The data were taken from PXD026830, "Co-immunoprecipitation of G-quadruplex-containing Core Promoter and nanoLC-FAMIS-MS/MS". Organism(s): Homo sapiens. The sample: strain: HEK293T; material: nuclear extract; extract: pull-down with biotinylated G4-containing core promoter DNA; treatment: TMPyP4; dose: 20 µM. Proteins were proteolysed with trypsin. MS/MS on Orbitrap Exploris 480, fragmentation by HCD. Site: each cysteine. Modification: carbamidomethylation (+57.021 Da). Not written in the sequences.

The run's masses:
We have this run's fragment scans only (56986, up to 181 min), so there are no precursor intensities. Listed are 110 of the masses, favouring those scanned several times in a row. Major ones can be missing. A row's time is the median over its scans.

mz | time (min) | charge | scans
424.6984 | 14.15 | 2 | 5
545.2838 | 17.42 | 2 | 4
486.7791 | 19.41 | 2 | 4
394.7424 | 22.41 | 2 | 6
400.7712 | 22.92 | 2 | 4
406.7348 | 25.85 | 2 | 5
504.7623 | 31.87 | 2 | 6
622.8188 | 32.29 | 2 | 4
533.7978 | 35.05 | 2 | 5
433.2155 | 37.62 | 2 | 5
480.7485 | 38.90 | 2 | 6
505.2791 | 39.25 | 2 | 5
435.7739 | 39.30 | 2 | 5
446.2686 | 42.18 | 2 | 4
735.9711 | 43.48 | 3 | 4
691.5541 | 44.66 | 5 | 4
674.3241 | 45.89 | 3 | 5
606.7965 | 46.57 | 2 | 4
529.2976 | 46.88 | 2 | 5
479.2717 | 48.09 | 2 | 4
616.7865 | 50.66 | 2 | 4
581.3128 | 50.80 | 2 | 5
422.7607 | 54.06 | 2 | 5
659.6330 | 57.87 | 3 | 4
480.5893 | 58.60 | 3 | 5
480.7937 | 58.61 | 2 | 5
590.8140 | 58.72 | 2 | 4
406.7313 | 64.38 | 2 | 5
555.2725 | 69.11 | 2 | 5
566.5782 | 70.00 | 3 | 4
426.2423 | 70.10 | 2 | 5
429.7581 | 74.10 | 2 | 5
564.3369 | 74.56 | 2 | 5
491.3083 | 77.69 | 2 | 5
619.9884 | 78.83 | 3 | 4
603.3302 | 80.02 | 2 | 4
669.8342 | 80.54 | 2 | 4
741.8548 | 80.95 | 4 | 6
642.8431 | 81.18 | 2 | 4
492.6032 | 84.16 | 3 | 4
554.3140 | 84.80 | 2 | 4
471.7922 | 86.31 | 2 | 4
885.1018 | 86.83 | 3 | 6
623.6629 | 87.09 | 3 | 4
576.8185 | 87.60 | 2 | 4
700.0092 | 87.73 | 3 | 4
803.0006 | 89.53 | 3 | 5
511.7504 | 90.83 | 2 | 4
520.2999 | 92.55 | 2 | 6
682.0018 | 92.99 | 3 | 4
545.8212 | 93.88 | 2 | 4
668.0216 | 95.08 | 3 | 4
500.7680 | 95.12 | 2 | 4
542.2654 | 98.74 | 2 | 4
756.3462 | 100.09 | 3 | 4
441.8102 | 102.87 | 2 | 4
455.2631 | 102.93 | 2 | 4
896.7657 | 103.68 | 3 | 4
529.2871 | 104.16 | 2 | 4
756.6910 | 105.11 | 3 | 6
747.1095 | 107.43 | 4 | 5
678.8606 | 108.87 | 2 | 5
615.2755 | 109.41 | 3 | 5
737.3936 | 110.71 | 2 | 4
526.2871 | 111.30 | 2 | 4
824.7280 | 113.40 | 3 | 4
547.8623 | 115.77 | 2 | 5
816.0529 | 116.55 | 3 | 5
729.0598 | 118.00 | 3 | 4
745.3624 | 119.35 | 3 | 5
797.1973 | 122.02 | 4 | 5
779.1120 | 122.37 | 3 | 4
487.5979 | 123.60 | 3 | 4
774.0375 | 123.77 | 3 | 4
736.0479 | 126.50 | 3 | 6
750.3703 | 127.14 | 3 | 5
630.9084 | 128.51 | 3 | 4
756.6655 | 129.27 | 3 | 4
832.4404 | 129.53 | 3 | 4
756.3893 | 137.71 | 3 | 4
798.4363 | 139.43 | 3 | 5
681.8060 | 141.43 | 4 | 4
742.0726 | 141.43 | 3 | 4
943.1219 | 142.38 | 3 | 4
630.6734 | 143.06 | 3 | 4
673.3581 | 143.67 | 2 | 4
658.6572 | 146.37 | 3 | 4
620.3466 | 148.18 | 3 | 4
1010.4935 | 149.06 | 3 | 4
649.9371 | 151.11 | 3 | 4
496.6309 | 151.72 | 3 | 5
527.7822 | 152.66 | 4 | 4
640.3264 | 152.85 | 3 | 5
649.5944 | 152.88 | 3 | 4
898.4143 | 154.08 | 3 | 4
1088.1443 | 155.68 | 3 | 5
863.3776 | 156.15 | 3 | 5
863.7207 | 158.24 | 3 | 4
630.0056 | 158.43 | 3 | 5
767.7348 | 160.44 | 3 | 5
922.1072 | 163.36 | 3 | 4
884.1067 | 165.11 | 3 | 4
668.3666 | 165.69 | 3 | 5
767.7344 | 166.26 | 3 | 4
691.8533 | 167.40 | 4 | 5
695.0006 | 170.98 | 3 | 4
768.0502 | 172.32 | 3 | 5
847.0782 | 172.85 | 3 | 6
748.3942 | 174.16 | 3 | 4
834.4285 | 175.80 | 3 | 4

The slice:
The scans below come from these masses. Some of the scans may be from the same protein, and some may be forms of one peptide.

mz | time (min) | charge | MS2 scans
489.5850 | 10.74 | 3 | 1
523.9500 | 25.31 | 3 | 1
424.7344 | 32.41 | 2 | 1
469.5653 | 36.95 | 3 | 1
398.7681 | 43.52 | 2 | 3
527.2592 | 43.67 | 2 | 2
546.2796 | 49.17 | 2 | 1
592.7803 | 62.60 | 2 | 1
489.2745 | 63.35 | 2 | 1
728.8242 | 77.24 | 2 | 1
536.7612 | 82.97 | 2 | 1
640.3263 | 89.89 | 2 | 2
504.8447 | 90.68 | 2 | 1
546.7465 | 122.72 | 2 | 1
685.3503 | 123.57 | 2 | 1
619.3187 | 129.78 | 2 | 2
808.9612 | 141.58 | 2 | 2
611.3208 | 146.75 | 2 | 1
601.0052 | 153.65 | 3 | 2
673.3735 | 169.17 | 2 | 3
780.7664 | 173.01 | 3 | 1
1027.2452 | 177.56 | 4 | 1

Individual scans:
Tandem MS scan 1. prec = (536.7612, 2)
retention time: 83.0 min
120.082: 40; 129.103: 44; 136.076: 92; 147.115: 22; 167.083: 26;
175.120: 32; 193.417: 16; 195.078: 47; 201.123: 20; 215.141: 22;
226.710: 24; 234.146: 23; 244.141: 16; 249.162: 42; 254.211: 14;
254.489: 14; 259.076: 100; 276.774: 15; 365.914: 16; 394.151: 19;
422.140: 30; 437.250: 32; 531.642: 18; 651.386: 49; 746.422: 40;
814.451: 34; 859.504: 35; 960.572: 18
First choice: (pyro)-QM(ox)YITYVR
Est. probability: 0.95
Runners-up: nothing close
Peaks accounted for:
120.082: 40 ?; 129.103: 44 ?; 136.076: 92 immonium Y; 147.115: 22 ?; 167.083: 26 ?;
175.120: 32 y1+; 193.417: 16 ?; 195.078: 47 b2-CH4SO+; 201.123: 20 ?; 215.141: 22 int. IT;
226.710: 24 ?; 234.146: 23 ?; 244.141: 16 ?; 249.162: 42 ?; 254.211: 14 ?;
254.489: 14 ?; 259.076: 100 b2+; 276.774: 15 ?; 365.914: 16 ?; 394.151: 19 ?;
422.140: 30 b3+; 437.250: 32 y3+; 531.642: 18 ?; 651.386: 49 y5+; 746.422: 40 ?;
814.451: 34 y6+; 859.504: 35 ?; 960.572: 18 ?

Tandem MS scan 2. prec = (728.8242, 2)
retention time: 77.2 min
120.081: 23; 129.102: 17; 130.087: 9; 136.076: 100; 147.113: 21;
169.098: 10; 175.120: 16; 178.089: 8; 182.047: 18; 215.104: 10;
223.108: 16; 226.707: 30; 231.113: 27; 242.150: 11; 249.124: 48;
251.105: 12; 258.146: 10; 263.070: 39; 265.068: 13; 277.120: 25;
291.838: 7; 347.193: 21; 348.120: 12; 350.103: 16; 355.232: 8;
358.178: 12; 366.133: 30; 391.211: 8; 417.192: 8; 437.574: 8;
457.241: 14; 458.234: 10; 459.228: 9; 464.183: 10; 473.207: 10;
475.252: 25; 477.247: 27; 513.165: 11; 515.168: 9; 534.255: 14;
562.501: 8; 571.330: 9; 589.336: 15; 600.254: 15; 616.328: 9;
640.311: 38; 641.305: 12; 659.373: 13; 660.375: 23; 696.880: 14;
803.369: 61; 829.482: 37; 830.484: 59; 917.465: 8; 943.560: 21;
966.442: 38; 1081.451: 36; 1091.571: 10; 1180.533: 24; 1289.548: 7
First choice: EFVDYYYSTNR
Est. probability: 0.99
Runners-up: nothing close
Peaks accounted for:
120.081: 23 immonium F; 129.102: 17 ?; 130.087: 9 ?; 136.076: 100 immonium Y; 147.113: 21 ?;
169.098: 10 ?; 175.120: 16 y1+; 178.089: 8 ?; 182.047: 18 ?; 215.104: 10 ?;
223.108: 16 ?; 226.707: 30 ?; 231.113: 27 ?; 242.150: 11 ?; 249.124: 48 a2+;
251.105: 12 ?; 258.146: 10 ?; 263.070: 39 ?; 265.068: 13 ?; 277.120: 25 b2+;
291.838: 7 ?; 347.193: 21 ?; 348.120: 12 ?; 350.103: 16 ?; 355.232: 8 ?;
358.178: 12 b3-H2O+; 366.133: 30 ?; 391.211: 8 ?; 417.192: 8 ?; 437.574: 8 ?;
457.241: 14 ?; 458.234: 10 ?; 459.228: 9 y4-H2O+; 464.183: 10 ?; 473.207: 10 b4-H2O+;
475.252: 25 ?; 477.247: 27 y4+; 513.165: 11 ?; 515.168: 9 ?; 534.255: 14 ?;
562.501: 8 ?; 571.330: 9 ?; 589.336: 15 ?; 600.254: 15 ?; 616.328: 9 ?;
640.311: 38 y5+; 641.305: 12 ?; 659.373: 13 ?; 660.375: 23 ?; 696.880: 14 ?;
803.369: 61 y6+; 829.482: 37 ?; 830.484: 59 ?; 917.465: 8 ?; 943.560: 21 ?;
966.442: 38 y7+; 1081.451: 36 y8+; 1091.571: 10 ?; 1180.533: 24 y9+; 1289.548: 7 ?
Further peaks fit a co-eluting peptide: YSDM(ox)IVAAIQAEK (2+), giving y1+ = 147.113, b2+ = 251.105, y3+ = 347.193, b3+ = 366.133, y4+ = 475.252, b4+ = 513.165, y6+ = 659.373, y8+ = 829.482

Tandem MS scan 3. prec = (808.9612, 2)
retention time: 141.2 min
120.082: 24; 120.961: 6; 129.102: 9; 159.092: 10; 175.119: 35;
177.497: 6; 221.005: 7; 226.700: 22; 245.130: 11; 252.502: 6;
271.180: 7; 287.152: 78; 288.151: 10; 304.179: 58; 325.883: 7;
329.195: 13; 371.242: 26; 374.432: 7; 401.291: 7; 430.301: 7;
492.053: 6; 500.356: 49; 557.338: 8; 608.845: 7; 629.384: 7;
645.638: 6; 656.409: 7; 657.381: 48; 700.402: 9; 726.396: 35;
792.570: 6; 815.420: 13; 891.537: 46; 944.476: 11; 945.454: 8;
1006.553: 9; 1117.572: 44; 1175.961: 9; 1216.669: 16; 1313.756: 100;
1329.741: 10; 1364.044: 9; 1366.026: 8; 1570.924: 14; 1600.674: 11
First choice: unassigned

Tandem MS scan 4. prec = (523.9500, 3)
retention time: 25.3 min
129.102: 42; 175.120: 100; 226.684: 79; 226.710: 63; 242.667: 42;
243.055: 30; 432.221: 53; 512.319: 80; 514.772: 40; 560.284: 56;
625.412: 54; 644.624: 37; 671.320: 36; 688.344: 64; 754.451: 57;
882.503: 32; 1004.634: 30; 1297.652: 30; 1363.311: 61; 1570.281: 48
First choice: LREILEQQQQER
Est. probability: 0.99
Runners-up: nothing close
Peaks accounted for:
129.102: 42 ?; 175.120: 100 y1+; 226.684: 79 ?; 226.710: 63 ?; 242.667: 42 ?;
243.055: 30 ?; 432.221: 53 y3+; 512.319: 80 b4+; 514.772: 40 ?; 560.284: 56 y4+;
625.412: 54 b5+; 644.624: 37 ?; 671.320: 36 y5-NH3+; 688.344: 64 y5+; 754.451: 57 b6+;
882.503: 32 b7+; 1004.634: 30 ?; 1297.652: 30 ?; 1363.311: 61 ?; 1570.281: 48 ?

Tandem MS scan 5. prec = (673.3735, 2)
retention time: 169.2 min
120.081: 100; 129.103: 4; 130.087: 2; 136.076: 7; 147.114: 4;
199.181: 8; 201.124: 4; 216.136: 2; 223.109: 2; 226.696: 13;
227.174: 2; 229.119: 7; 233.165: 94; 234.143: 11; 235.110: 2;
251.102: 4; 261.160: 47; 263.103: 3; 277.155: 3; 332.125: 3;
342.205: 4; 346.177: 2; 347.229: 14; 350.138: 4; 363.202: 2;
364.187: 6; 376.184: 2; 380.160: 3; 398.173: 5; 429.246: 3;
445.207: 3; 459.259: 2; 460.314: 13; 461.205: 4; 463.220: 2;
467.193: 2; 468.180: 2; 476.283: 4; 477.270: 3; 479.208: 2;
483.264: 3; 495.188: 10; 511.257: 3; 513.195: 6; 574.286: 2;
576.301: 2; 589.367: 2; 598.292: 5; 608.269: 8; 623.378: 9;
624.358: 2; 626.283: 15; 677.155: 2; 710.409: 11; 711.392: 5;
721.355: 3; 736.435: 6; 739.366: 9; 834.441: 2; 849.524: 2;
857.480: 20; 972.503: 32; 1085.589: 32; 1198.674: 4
First choice: FLIDFSYLLSK
Est. probability: 0.99
Runners-up: nothing close
Peaks accounted for:
120.081: 100 immonium F; 129.103: 4 y1-H2O+; 130.087: 2 y1-NH3+; 136.076: 7 immonium Y; 147.114: 4 y1+;
199.181: 8 int. LI-CO; 201.124: 4 int. LS; 216.136: 2 y2-H2O+; 223.109: 2 int. SY-CO; 226.696: 13 ?;
227.174: 2 int. LI; 229.119: 7 int. ID; 233.165: 94 a2+; 234.143: 11 y2+; 235.110: 2 int. FS;
251.102: 4 int. SY; 261.160: 47 b2+; 263.103: 3 int. DF; 277.155: 3 int. YL; 332.125: 3 int. DFS-H2O;
342.205: 4 int. LID; 346.177: 2 int. SYL-H2O; 347.229: 14 y3+; 350.138: 4 int. DFS; 363.202: 2 ?;
364.187: 6 int. SYL; 376.184: 2 ?; 380.160: 3 int. FSY-H2O; 398.173: 5 int. FSY; 429.246: 3 y7++;
445.207: 3 ?; 459.259: 2 ?; 460.314: 13 y4+; 461.205: 4 ?; 463.220: 2 int. IDFS;
467.193: 2 ?; 468.180: 2 ?; 476.283: 4 ?; 477.270: 3 int. SYLL; 479.208: 2 ?;
483.264: 3 ?; 495.188: 10 ?; 511.257: 3 int. FSYL; 513.195: 6 ?; 574.286: 2 ?;
576.301: 2 ?; 589.367: 2 ?; 598.292: 5 ?; 608.269: 8 ?; 623.378: 9 y5+;
624.358: 2 ?; 626.283: 15 ?; 677.155: 2 ?; 710.409: 11 y6+; 711.392: 5 ?;
721.355: 3 ?; 736.435: 6 ?; 739.366: 9 ?; 834.441: 2 ?; 849.524: 2 ?;
857.480: 20 y7+; 972.503: 32 y8+; 1085.589: 32 y9+; 1198.674: 4 y10+
Further peaks fit a co-eluting peptide: TFNEPGSEYFIFLLSTR (3+), giving y3+ = 363.202, y4+ = 476.283, y5+ = 589.367, y6+ = 736.435, y7+ = 849.524

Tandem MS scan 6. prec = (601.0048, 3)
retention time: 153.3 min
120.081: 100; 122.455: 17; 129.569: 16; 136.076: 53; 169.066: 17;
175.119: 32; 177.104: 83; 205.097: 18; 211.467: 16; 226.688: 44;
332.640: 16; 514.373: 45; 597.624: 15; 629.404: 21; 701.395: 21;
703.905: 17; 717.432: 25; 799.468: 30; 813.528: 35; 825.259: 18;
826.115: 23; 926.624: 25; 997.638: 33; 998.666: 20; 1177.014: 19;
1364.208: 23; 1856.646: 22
First choice: GFYGIEHALALDILIR
Est. probability: 0.90
Runners-up: nothing close
Peaks accounted for:
120.081: 100 immonium F; 122.455: 17 ?; 129.569: 16 ?; 136.076: 53 immonium Y; 169.066: 17 ?;
175.119: 32 y1+; 177.104: 83 a2+; 205.097: 18 b2+; 211.467: 16 ?; 226.688: 44 ?;
332.640: 16 ?; 514.373: 45 y4+; 597.624: 15 ?; 629.404: 21 y5+; 701.395: 21 ?;
703.905: 17 ?; 717.432: 25 y13++; 799.468: 30 ?; 813.528: 35 y7+; 825.259: 18 ?;
826.115: 23 ?; 926.624: 25 ?; 997.638: 33 y9+; 998.666: 20 ?; 1177.014: 19 ?;
1364.208: 23 ?; 1856.646: 22 ?

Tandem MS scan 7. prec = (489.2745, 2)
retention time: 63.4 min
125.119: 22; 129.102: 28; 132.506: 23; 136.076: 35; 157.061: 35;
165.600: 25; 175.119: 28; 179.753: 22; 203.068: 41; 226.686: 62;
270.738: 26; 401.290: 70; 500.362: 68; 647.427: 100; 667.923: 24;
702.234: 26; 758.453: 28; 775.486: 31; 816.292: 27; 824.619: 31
First choice: SDQFVIIR
Est. probability: 0.99
Runners-up: nothing close
Peaks accounted for:
125.119: 22 ?; 129.102: 28 ?; 132.506: 23 ?; 136.076: 35 ?; 157.061: 35 ?;
165.600: 25 ?; 175.119: 28 y1+; 179.753: 22 ?; 203.068: 41 b2+; 226.686: 62 ?;
270.738: 26 ?; 401.290: 70 y3+; 500.362: 68 y4+; 647.427: 100 y5+; 667.923: 24 ?;
702.234: 26 ?; 758.453: 28 y6-NH3+; 775.486: 31 y6+; 816.292: 27 ?; 824.619: 31 ?

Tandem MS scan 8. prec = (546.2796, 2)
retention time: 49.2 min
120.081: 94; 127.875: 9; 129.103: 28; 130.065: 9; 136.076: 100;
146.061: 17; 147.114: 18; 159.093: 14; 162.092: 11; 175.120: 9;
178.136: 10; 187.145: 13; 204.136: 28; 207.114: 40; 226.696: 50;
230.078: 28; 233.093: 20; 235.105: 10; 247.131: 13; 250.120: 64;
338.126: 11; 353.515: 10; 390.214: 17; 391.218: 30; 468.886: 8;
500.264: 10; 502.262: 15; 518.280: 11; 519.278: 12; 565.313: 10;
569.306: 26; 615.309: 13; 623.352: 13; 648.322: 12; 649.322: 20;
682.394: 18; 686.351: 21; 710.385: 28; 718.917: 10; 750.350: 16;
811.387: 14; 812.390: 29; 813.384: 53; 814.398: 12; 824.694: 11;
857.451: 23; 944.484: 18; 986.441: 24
First choice: FSFSFSNKK
Est. probability: 0.98
Runners-up: nothing close
Peaks accounted for:
120.081: 94 immonium F; 127.875: 9 ?; 129.103: 28 y1-H2O+; 130.065: 9 ?; 136.076: 100 ?;
146.061: 17 ?; 147.114: 18 y1+; 159.093: 14 ?; 162.092: 11 ?; 175.120: 9 ?;
178.136: 10 ?; 187.145: 13 ?; 204.136: 28 ?; 207.114: 40 a2+; 226.696: 50 ?;
230.078: 28 ?; 233.093: 20 ?; 235.105: 10 b2+; 247.131: 13 ?; 250.120: 64 ?;
338.126: 11 ?; 353.515: 10 ?; 390.214: 17 ?; 391.218: 30 ?; 468.886: 8 ?;
500.264: 10 ?; 502.262: 15 ?; 518.280: 11 ?; 519.278: 12 ?; 565.313: 10 ?;
569.306: 26 ?; 615.309: 13 ?; 623.352: 13 y5+; 648.322: 12 ?; 649.322: 20 ?;
682.394: 18 ?; 686.351: 21 ?; 710.385: 28 y6+; 718.917: 10 ?; 750.350: 16 ?;
811.387: 14 ?; 812.390: 29 ?; 813.384: 53 ?; 814.398: 12 ?; 824.694: 11 ?;
857.451: 23 y7+; 944.484: 18 y8+; 986.441: 24 ?

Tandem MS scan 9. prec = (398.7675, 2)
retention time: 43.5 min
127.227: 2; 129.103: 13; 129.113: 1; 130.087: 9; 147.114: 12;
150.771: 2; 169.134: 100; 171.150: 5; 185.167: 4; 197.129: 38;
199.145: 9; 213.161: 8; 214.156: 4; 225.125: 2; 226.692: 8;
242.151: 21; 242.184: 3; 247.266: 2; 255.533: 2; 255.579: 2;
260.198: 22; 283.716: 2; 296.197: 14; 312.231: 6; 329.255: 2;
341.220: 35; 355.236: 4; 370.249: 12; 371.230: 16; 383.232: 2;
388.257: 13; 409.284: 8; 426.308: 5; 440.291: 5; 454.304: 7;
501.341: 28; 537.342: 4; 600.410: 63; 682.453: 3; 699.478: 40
First choice: PVVLQLK
Est. probability: 0.99
Runners-up: nothing close
Peaks accounted for:
127.227: 2 ?; 129.103: 13 y1-H2O+; 129.113: 1 ?; 130.087: 9 y1-NH3+; 147.114: 12 y1+;
150.771: 2 ?; 169.134: 100 a2+; 171.150: 5 int. VV-CO; 185.167: 4 int. VL-CO; 197.129: 38 b2+;
199.145: 9 int. VV; 213.161: 8 int. VL; 214.156: 4 int. LQ-CO; 225.125: 2 ?; 226.692: 8 ?;
242.151: 21 int. LQ; 242.184: 3 ?; 247.266: 2 ?; 255.533: 2 ?; 255.579: 2 ?;
260.198: 22 y2+; 283.716: 2 ?; 296.197: 14 b3+; 312.231: 6 int. VVL; 329.255: 2 ?;
341.220: 35 int. VLQ; 355.236: 4 int. LQL; 370.249: 12 y3-H2O+; 371.230: 16 y3-NH3+; 383.232: 2 ?;
388.257: 13 y3+; 409.284: 8 b4+; 426.308: 5 ?; 440.291: 5 int. VVLQ; 454.304: 7 int. VLQL;
501.341: 28 y4+; 537.342: 4 b5+; 600.410: 63 y5+; 682.453: 3 y6-NH3+; 699.478: 40 y6+

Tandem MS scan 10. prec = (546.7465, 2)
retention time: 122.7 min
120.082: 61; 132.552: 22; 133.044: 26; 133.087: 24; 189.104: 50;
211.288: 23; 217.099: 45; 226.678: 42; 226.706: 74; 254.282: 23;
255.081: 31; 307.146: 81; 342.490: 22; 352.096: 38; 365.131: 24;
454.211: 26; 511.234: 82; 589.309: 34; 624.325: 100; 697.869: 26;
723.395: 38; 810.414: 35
First choice: no peptide assigned

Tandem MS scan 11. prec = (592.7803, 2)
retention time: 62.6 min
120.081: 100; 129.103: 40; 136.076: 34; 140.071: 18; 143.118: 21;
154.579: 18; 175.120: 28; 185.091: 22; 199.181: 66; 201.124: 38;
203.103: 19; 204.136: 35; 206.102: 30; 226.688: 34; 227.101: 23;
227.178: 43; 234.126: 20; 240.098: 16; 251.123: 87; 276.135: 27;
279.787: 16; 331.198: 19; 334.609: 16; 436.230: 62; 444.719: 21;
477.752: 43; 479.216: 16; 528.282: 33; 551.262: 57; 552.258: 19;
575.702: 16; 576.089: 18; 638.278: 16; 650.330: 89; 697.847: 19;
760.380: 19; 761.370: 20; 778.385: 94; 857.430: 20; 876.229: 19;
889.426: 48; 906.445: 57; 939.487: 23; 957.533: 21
First choice: MFQQVDFNR
Est. probability: 0.99
Runners-up: nothing close
Peaks accounted for:
120.081: 100 immonium F; 129.103: 40 ?; 136.076: 34 ?; 140.071: 18 ?; 143.118: 21 ?;
154.579: 18 ?; 175.120: 28 y1+; 185.091: 22 ?; 199.181: 66 ?; 201.124: 38 ?;
203.103: 19 ?; 204.136: 35 ?; 206.102: 30 ?; 226.688: 34 ?; 227.101: 23 ?;
227.178: 43 ?; 234.126: 20 ?; 240.098: 16 ?; 251.123: 87 a2+; 276.135: 27 y4++;
279.787: 16 ?; 331.198: 19 ?; 334.609: 16 ?; 436.230: 62 y3+; 444.719: 21 y7-H2O++;
477.752: 43 ?; 479.216: 16 ?; 528.282: 33 ?; 551.262: 57 y4+; 552.258: 19 ?;
575.702: 16 ?; 576.089: 18 ?; 638.278: 16 ?; 650.330: 89 y5+; 697.847: 19 ?;
760.380: 19 y6-H2O+; 761.370: 20 y6-NH3+; 778.385: 94 y6+; 857.430: 20 ?; 876.229: 19 ?;
889.426: 48 y7-NH3+; 906.445: 57 y7+; 939.487: 23 ?; 957.533: 21 ?

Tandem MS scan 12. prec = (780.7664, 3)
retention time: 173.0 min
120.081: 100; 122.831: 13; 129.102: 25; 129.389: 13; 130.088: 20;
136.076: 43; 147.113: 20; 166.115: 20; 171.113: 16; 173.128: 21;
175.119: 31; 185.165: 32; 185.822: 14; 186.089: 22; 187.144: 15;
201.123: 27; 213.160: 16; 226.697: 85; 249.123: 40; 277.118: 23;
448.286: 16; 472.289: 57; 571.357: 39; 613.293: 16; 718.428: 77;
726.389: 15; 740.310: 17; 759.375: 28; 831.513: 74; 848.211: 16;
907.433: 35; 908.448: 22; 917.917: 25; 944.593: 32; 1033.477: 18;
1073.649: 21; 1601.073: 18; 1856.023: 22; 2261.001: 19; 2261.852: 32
First choice: none found

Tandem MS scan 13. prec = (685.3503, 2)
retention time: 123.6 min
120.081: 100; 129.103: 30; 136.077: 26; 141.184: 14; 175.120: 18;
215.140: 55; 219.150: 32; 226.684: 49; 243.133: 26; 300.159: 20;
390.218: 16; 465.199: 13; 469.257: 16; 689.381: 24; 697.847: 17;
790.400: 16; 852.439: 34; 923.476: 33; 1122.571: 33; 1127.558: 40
First choice: IEGFAYLWSGAR
Est. probability: 0.99
Runners-up: nothing close
Peaks accounted for:
120.081: 100 immonium F; 129.103: 30 ?; 136.077: 26 immonium Y; 141.184: 14 ?; 175.120: 18 y1+;
215.140: 55 a2+; 219.150: 32 ?; 226.684: 49 ?; 243.133: 26 b2+; 300.159: 20 b3+;
390.218: 16 ?; 465.199: 13 ?; 469.257: 16 ?; 689.381: 24 y6+; 697.847: 17 ?;
790.400: 16 ?; 852.439: 34 y7+; 923.476: 33 y8+; 1122.571: 33 ?; 1127.558: 40 y10+

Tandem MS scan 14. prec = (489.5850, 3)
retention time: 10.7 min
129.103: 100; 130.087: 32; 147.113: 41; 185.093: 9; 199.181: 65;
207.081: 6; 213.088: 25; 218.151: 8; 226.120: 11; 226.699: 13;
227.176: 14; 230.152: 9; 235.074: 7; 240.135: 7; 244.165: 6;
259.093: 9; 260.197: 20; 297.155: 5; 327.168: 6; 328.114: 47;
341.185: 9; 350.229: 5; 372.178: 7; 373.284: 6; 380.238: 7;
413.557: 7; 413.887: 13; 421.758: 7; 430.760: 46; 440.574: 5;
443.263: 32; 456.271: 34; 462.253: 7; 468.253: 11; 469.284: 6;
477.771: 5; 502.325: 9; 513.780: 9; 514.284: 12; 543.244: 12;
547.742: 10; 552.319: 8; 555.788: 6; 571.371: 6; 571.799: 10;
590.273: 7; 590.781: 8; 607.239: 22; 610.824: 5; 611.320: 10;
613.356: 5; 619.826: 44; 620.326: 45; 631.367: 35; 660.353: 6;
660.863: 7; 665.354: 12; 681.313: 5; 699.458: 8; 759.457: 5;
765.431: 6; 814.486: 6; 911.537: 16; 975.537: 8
First choice: M(ox)SEKDTKEEILK
Est. probability: 0.99
Runners-up: nothing close
Peaks accounted for:
129.103: 100 y1-H2O+; 130.087: 32 y1-NH3+; 147.113: 41 y1+; 185.093: 9 ?; 199.181: 65 ?;
207.081: 6 a2+; 213.088: 25 ?; 218.151: 8 ?; 226.120: 11 ?; 226.699: 13 ?;
227.176: 14 ?; 230.152: 9 ?; 235.074: 7 b2+; 240.135: 7 ?; 244.165: 6 ?;
259.093: 9 ?; 260.197: 20 y2+; 297.155: 5 ?; 327.168: 6 ?; 328.114: 47 ?;
341.185: 9 ?; 350.229: 5 ?; 372.178: 7 int. EEI; 373.284: 6 y3+; 380.238: 7 y6++;
413.557: 7 ?; 413.887: 13 ?; 421.758: 7 y7-H2O++; 430.760: 46 y7++; 440.574: 5 y11+++;
443.263: 32 ?; 456.271: 34 ?; 462.253: 7 ?; 468.253: 11 p-CH4SO+++; 469.284: 6 ?;
477.771: 5 ?; 502.325: 9 y4+; 513.780: 9 ?; 514.284: 12 ?; 543.244: 12 b5-CH4SO+;
547.742: 10 b9++; 552.319: 8 y9++; 555.788: 6 ?; 571.371: 6 ?; 571.799: 10 ?;
590.273: 7 ?; 590.781: 8 ?; 607.239: 22 b5+; 610.824: 5 ?; 611.320: 10 ?;
613.356: 5 y5-H2O+; 619.826: 44 ?; 620.326: 45 ?; 631.367: 35 y5+; 660.353: 6 y11++;
660.863: 7 ?; 665.354: 12 ?; 681.313: 5 ?; 699.458: 8 ?; 759.457: 5 y6+;
765.431: 6 ?; 814.486: 6 ?; 911.537: 16 ?; 975.537: 8 y8+

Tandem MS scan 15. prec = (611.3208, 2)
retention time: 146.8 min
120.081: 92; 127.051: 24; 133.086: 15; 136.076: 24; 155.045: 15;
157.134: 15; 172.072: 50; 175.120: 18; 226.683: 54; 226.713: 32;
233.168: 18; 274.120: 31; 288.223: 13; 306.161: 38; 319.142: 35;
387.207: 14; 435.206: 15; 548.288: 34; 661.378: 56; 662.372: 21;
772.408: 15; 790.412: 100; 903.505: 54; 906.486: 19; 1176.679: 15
First choice: GNFLELLEMR
Est. probability: 0.99
Runners-up: nothing close
Peaks accounted for:
120.081: 92 immonium F; 127.051: 24 ?; 133.086: 15 ?; 136.076: 24 ?; 155.045: 15 b2-NH3+;
157.134: 15 ?; 172.072: 50 b2+; 175.120: 18 y1+; 226.683: 54 ?; 226.713: 32 ?;
233.168: 18 ?; 274.120: 31 ?; 288.223: 13 ?; 306.161: 38 y2+; 319.142: 35 b3+;
387.207: 14 ?; 435.206: 15 y3+; 548.288: 34 y4+; 661.378: 56 y5+; 662.372: 21 ?;
772.408: 15 y6-H2O+; 790.412: 100 y6+; 903.505: 54 y7+; 906.486: 19 ?; 1176.679: 15 ?

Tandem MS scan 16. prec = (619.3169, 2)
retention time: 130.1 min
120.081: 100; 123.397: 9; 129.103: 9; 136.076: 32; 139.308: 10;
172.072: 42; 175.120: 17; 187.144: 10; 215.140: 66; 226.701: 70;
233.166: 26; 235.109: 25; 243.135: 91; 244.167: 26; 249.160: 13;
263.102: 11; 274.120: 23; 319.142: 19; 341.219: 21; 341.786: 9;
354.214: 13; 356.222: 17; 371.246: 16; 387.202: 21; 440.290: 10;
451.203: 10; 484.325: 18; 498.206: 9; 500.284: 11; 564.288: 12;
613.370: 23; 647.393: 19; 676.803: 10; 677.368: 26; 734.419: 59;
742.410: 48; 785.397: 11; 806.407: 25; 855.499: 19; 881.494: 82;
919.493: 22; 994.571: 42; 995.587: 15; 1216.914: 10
Against scan 15, the neutral mass is about 15.99 Da heavier. Shared peaks include scan 15's b2+, b3+ and y1+. Shifted by that mass: scan 15's y3+ to 451.203, y4+ to 564.288, y5+ to 677.368, y6+ to 806.407, y7+ to 919.493.
First choice: GNFLELLEM(ox)R
Est. probability: 0.99
Runners-up: nothing close
Peaks accounted for:
120.081: 100 immonium F; 123.397: 9 ?; 129.103: 9 ?; 136.076: 32 ?; 139.308: 10 ?;
172.072: 42 b2+; 175.120: 17 y1+; 187.144: 10 ?; 215.140: 66 ?; 226.701: 70 ?;
233.166: 26 ?; 235.109: 25 ?; 243.135: 91 ?; 244.167: 26 ?; 249.160: 13 ?;
263.102: 11 ?; 274.120: 23 ?; 319.142: 19 b3+; 341.219: 21 ?; 341.786: 9 ?;
354.214: 13 ?; 356.222: 17 int. LEL; 371.246: 16 ?; 387.202: 21 y3-CH4SO+; 440.290: 10 ?;
451.203: 10 y3+; 484.325: 18 ?; 498.206: 9 ?; 500.284: 11 y4-CH4SO+; 564.288: 12 y4+;
613.370: 23 y5-CH4SO+; 647.393: 19 ?; 676.803: 10 ?; 677.368: 26 y5+; 734.419: 59 ?;
742.410: 48 y6-CH4SO+; 785.397: 11 ?; 806.407: 25 y6+; 855.499: 19 y7-CH4SO+; 881.494: 82 ?;
919.493: 22 y7+; 994.571: 42 ?; 995.587: 15 ?; 1216.914: 10 ?

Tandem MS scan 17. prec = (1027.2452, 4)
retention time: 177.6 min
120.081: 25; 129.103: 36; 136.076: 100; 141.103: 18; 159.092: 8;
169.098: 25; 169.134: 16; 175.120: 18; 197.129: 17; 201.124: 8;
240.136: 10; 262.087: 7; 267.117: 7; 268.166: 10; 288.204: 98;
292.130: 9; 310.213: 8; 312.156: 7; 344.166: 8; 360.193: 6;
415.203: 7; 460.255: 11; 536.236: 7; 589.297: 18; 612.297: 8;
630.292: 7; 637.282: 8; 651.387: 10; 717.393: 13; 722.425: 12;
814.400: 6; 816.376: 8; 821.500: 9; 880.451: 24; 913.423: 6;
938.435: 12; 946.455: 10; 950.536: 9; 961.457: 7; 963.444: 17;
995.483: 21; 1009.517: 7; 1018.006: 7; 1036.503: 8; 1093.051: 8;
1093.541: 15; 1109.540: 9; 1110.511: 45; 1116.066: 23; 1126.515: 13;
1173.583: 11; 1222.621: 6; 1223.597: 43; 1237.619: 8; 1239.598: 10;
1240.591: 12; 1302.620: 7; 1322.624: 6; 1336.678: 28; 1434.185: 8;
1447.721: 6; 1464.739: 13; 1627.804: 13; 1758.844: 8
First choice: APVM(ox)NTWFYITYEKDPVLYMYQLLDDYKEGDLR
Est. probability: 0.99
Runners-up: nothing close
Peaks accounted for:
120.081: 25 immonium F; 129.103: 36 ?; 136.076: 100 immonium Y; 141.103: 18 a2+; 159.092: 8 immonium W;
169.098: 25 b2+; 169.134: 16 int. PV-CO; 175.120: 18 y1+; 197.129: 17 int. PV; 201.124: 8 ?;
240.136: 10 ?; 262.087: 7 int. M(ox)N; 267.117: 7 ?; 268.166: 10 b3+; 288.204: 98 y2+;
292.130: 9 int. YQ; 310.213: 8 int. PVL; 312.156: 7 int. DPV; 344.166: 8 int. PVM(ox); 360.193: 6 ?;
415.203: 7 b4+; 460.255: 11 y4+; 536.236: 7 int. YEKD; 589.297: 18 y5+; 612.297: 8 y10++;
630.292: 7 b6+; 637.282: 8 ?; 651.387: 10 ?; 717.393: 13 y6+; 722.425: 12 ?;
814.400: 6 y13++; 816.376: 8 b7+; 821.500: 9 ?; 880.451: 24 y7+; 913.423: 6 ?;
938.435: 12 b15++; 946.455: 10 ?; 950.536: 9 ?; 961.457: 7 y15++; 963.444: 17 b8+;
995.483: 21 y8+; 1009.517: 7 ?; 1018.006: 7 y16++; 1036.503: 8 b17++; 1093.051: 8 b18++;
1093.541: 15 ?; 1109.540: 9 ?; 1110.511: 45 y9+; 1116.066: 23 y18++; 1126.515: 13 b9+;
1173.583: 11 y19++; 1222.621: 6 ?; 1223.597: 43 y10+; 1237.619: 8 y20++; 1239.598: 10 b10+;
1240.591: 12 b10+ iso1; 1302.620: 7 ?; 1322.624: 6 b11-H2O+; 1336.678: 28 y11+; 1434.185: 8 y23++;
1447.721: 6 y12-NH3+; 1464.739: 13 y12+; 1627.804: 13 y13+; 1758.844: 8 y14+

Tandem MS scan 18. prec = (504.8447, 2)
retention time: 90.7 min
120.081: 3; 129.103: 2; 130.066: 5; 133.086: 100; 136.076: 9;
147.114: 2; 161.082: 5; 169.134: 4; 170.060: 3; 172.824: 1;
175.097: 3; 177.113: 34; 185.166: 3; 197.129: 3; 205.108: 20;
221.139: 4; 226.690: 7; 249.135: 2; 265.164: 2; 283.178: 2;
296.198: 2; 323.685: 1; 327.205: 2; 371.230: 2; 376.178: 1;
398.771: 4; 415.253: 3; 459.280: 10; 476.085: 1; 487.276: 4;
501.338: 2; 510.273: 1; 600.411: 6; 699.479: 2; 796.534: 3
Compared with scan 9, the neutral mass is about 212.15 Da heavier. Recurring here: scan 9's y1+, y4+, y5+ and y6+.
First choice: VLPVVLQLK
Est. probability: 0.90
Runners-up: nothing close
Peaks accounted for:
120.081: 3 ?; 129.103: 2 y1-H2O+; 130.066: 5 ?; 133.086: 100 ?; 136.076: 9 ?;
147.114: 2 y1+; 161.082: 5 ?; 169.134: 4 ?; 170.060: 3 ?; 172.824: 1 ?;
175.097: 3 ?; 177.113: 34 ?; 185.166: 3 a2+; 197.129: 3 ?; 205.108: 20 ?;
221.139: 4 ?; 226.690: 7 ?; 249.135: 2 ?; 265.164: 2 ?; 283.178: 2 ?;
296.198: 2 ?; 323.685: 1 ?; 327.205: 2 ?; 371.230: 2 y3-NH3+; 376.178: 1 ?;
398.771: 4 y7++; 415.253: 3 ?; 459.280: 10 ?; 476.085: 1 ?; 487.276: 4 ?;
501.338: 2 y4+; 510.273: 1 ?; 600.411: 6 y5+; 699.479: 2 y6+; 796.534: 3 y7+

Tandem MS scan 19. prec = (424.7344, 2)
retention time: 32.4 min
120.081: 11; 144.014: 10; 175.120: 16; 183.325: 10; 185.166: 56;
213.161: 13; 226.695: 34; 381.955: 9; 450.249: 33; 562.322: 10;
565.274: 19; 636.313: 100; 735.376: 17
First choice: LVADFQR
Est. probability: 0.99
Runners-up: nothing close
Peaks accounted for:
120.081: 11 immonium F; 144.014: 10 ?; 175.120: 16 y1+; 183.325: 10 ?; 185.166: 56 a2+;
213.161: 13 b2+; 226.695: 34 ?; 381.955: 9 ?; 450.249: 33 y3+; 562.322: 10 ?;
565.274: 19 y4+; 636.313: 100 y5+; 735.376: 17 y6+

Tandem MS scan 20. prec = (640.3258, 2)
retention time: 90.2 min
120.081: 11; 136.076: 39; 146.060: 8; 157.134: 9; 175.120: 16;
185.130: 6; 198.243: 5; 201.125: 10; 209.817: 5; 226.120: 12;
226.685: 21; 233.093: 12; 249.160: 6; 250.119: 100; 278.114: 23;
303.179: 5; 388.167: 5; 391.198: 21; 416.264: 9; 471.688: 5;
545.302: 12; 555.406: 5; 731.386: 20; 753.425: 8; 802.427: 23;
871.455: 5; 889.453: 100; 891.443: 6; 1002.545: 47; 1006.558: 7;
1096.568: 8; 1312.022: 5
First choice: NYISAWELQR
Est. probability: 0.99
Runners-up: nothing close
Peaks accounted for:
120.081: 11 ?; 136.076: 39 immonium Y; 146.060: 8 ?; 157.134: 9 ?; 175.120: 16 y1+;
185.130: 6 ?; 198.243: 5 ?; 201.125: 10 int. IS; 209.817: 5 ?; 226.120: 12 ?;
226.685: 21 ?; 233.093: 12 ?; 249.160: 6 ?; 250.119: 100 a2+; 278.114: 23 b2+;
303.179: 5 y2+; 388.167: 5 ?; 391.198: 21 b3+; 416.264: 9 y3+; 471.688: 5 ?;
545.302: 12 y4+; 555.406: 5 ?; 731.386: 20 y5+; 753.425: 8 ?; 802.427: 23 y6+;
871.455: 5 y7-H2O+; 889.453: 100 y7+; 891.443: 6 ?; 1002.545: 47 y8+; 1006.558: 7 ?;
1096.568: 8 ?; 1312.022: 5 ?

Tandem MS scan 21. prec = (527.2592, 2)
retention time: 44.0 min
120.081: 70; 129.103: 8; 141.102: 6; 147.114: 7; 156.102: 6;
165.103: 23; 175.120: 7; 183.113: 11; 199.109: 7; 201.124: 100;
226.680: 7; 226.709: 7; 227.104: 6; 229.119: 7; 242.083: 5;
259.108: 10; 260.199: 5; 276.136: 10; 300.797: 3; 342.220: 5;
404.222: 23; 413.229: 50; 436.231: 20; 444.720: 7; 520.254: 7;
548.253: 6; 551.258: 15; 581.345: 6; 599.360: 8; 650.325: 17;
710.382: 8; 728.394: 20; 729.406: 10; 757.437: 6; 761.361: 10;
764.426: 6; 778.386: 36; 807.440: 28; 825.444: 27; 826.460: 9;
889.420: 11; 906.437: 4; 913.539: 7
Compared with scan 11, this peptide measures about 131.04 Da lighter. Shared peaks include that scan's y1+, y3+, y4+, y5+, y6+ and y7+.
First choice: FQQVDFNR
Est. probability: 0.99
Runners-up: nothing close
Peaks accounted for:
120.081: 70 immonium F; 129.103: 8 ?; 141.102: 6 ?; 147.114: 7 ?; 156.102: 6 ?;
165.103: 23 ?; 175.120: 7 y1+; 183.113: 11 ?; 199.109: 7 ?; 201.124: 100 ?;
226.680: 7 ?; 226.709: 7 ?; 227.104: 6 ?; 229.119: 7 ?; 242.083: 5 ?;
259.108: 10 b2-NH3+; 260.199: 5 ?; 276.136: 10 b2+; 300.797: 3 ?; 342.220: 5 ?;
404.222: 23 ?; 413.229: 50 ?; 436.231: 20 y3+; 444.720: 7 y7-H2O++; 520.254: 7 ?;
548.253: 6 ?; 551.258: 15 y4+; 581.345: 6 ?; 599.360: 8 ?; 650.325: 17 y5+;
710.382: 8 ?; 728.394: 20 ?; 729.406: 10 ?; 757.437: 6 ?; 761.361: 10 y6-NH3+;
764.426: 6 ?; 778.386: 36 y6+; 807.440: 28 ?; 825.444: 27 ?; 826.460: 9 ?;
889.420: 11 y7-NH3+; 906.437: 4 y7+; 913.539: 7 ?

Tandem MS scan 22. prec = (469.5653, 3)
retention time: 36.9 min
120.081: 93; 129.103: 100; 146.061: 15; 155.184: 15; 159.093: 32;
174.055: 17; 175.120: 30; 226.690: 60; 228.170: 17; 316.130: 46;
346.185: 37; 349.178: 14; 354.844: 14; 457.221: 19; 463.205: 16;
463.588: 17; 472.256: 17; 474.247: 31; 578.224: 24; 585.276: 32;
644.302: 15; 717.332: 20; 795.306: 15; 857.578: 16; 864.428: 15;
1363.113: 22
First choice: unknown

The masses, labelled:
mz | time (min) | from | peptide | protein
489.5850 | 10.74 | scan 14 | M(ox)SEKDTKEEILK | CETN2 (or a close relative)
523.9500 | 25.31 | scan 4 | LREILEQQQQER | ZNF277
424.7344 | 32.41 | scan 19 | LVADFQR | ZNF277
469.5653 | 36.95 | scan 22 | not assigned | -
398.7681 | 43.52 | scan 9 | PVVLQLK | NOC2L
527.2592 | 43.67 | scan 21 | FQQVDFNR | NOC2L
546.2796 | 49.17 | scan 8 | FSFSFSNKK | PHF2
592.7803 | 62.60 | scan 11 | MFQQVDFNR | NOC2L
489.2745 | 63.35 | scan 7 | SDQFVIIR | KAT6A
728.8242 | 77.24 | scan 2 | EFVDYYYSTNR | PHF2
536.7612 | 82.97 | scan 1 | (pyro)-QM(ox)YITYVR | NOC2L
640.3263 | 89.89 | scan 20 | NYISAWELQR | WDR18
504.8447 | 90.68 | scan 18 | VLPVVLQLK | NOC2L
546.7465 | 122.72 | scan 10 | not assigned | -
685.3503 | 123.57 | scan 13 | IEGFAYLWSGAR | HNRNPUL1
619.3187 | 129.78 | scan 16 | GNFLELLEM(ox)R | ZMYM1
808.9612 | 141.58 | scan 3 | not assigned | -
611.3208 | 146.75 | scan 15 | GNFLELLEMR | ZMYM1
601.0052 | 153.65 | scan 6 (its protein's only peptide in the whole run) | GFYGIEHALALDILIR | GTF2E1 (rests on one peptide)
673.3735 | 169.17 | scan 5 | FLIDFSYLLSK | KAT6A
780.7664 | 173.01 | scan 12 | not assigned | -
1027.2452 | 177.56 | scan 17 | APVM(ox)NTWFYITYEKDPVLYMYQLLDDYKEGDLR | SPIN1

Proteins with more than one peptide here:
- Scans 1, 9, 11, 18 and 21: 5 peptides of Nucleolar complex protein 2 homolog (NOC2L, Q9Y3T9). These scans cover residues 335-342, 482-490 and 547-555 of its 749 residues.
- Scans 2 and 8: 2 peptides of Lysine-specific demethylase PHF2 (PHF2, O75151). These scans cover residues 176-186 and 635-643 of its 1096 residues.
- Scans 4 and 19: 2 peptides of Zinc finger protein 277 (ZNF277, Q9NRM2). These scans cover residues 92-98 and 155-166 of its 450 residues.
- Scans 5 and 7: 2 peptides of Histone acetyltransferase KAT6A (KAT6A, Q92794). These scans cover residues 661-671 and 741-748 of its 2004 residues.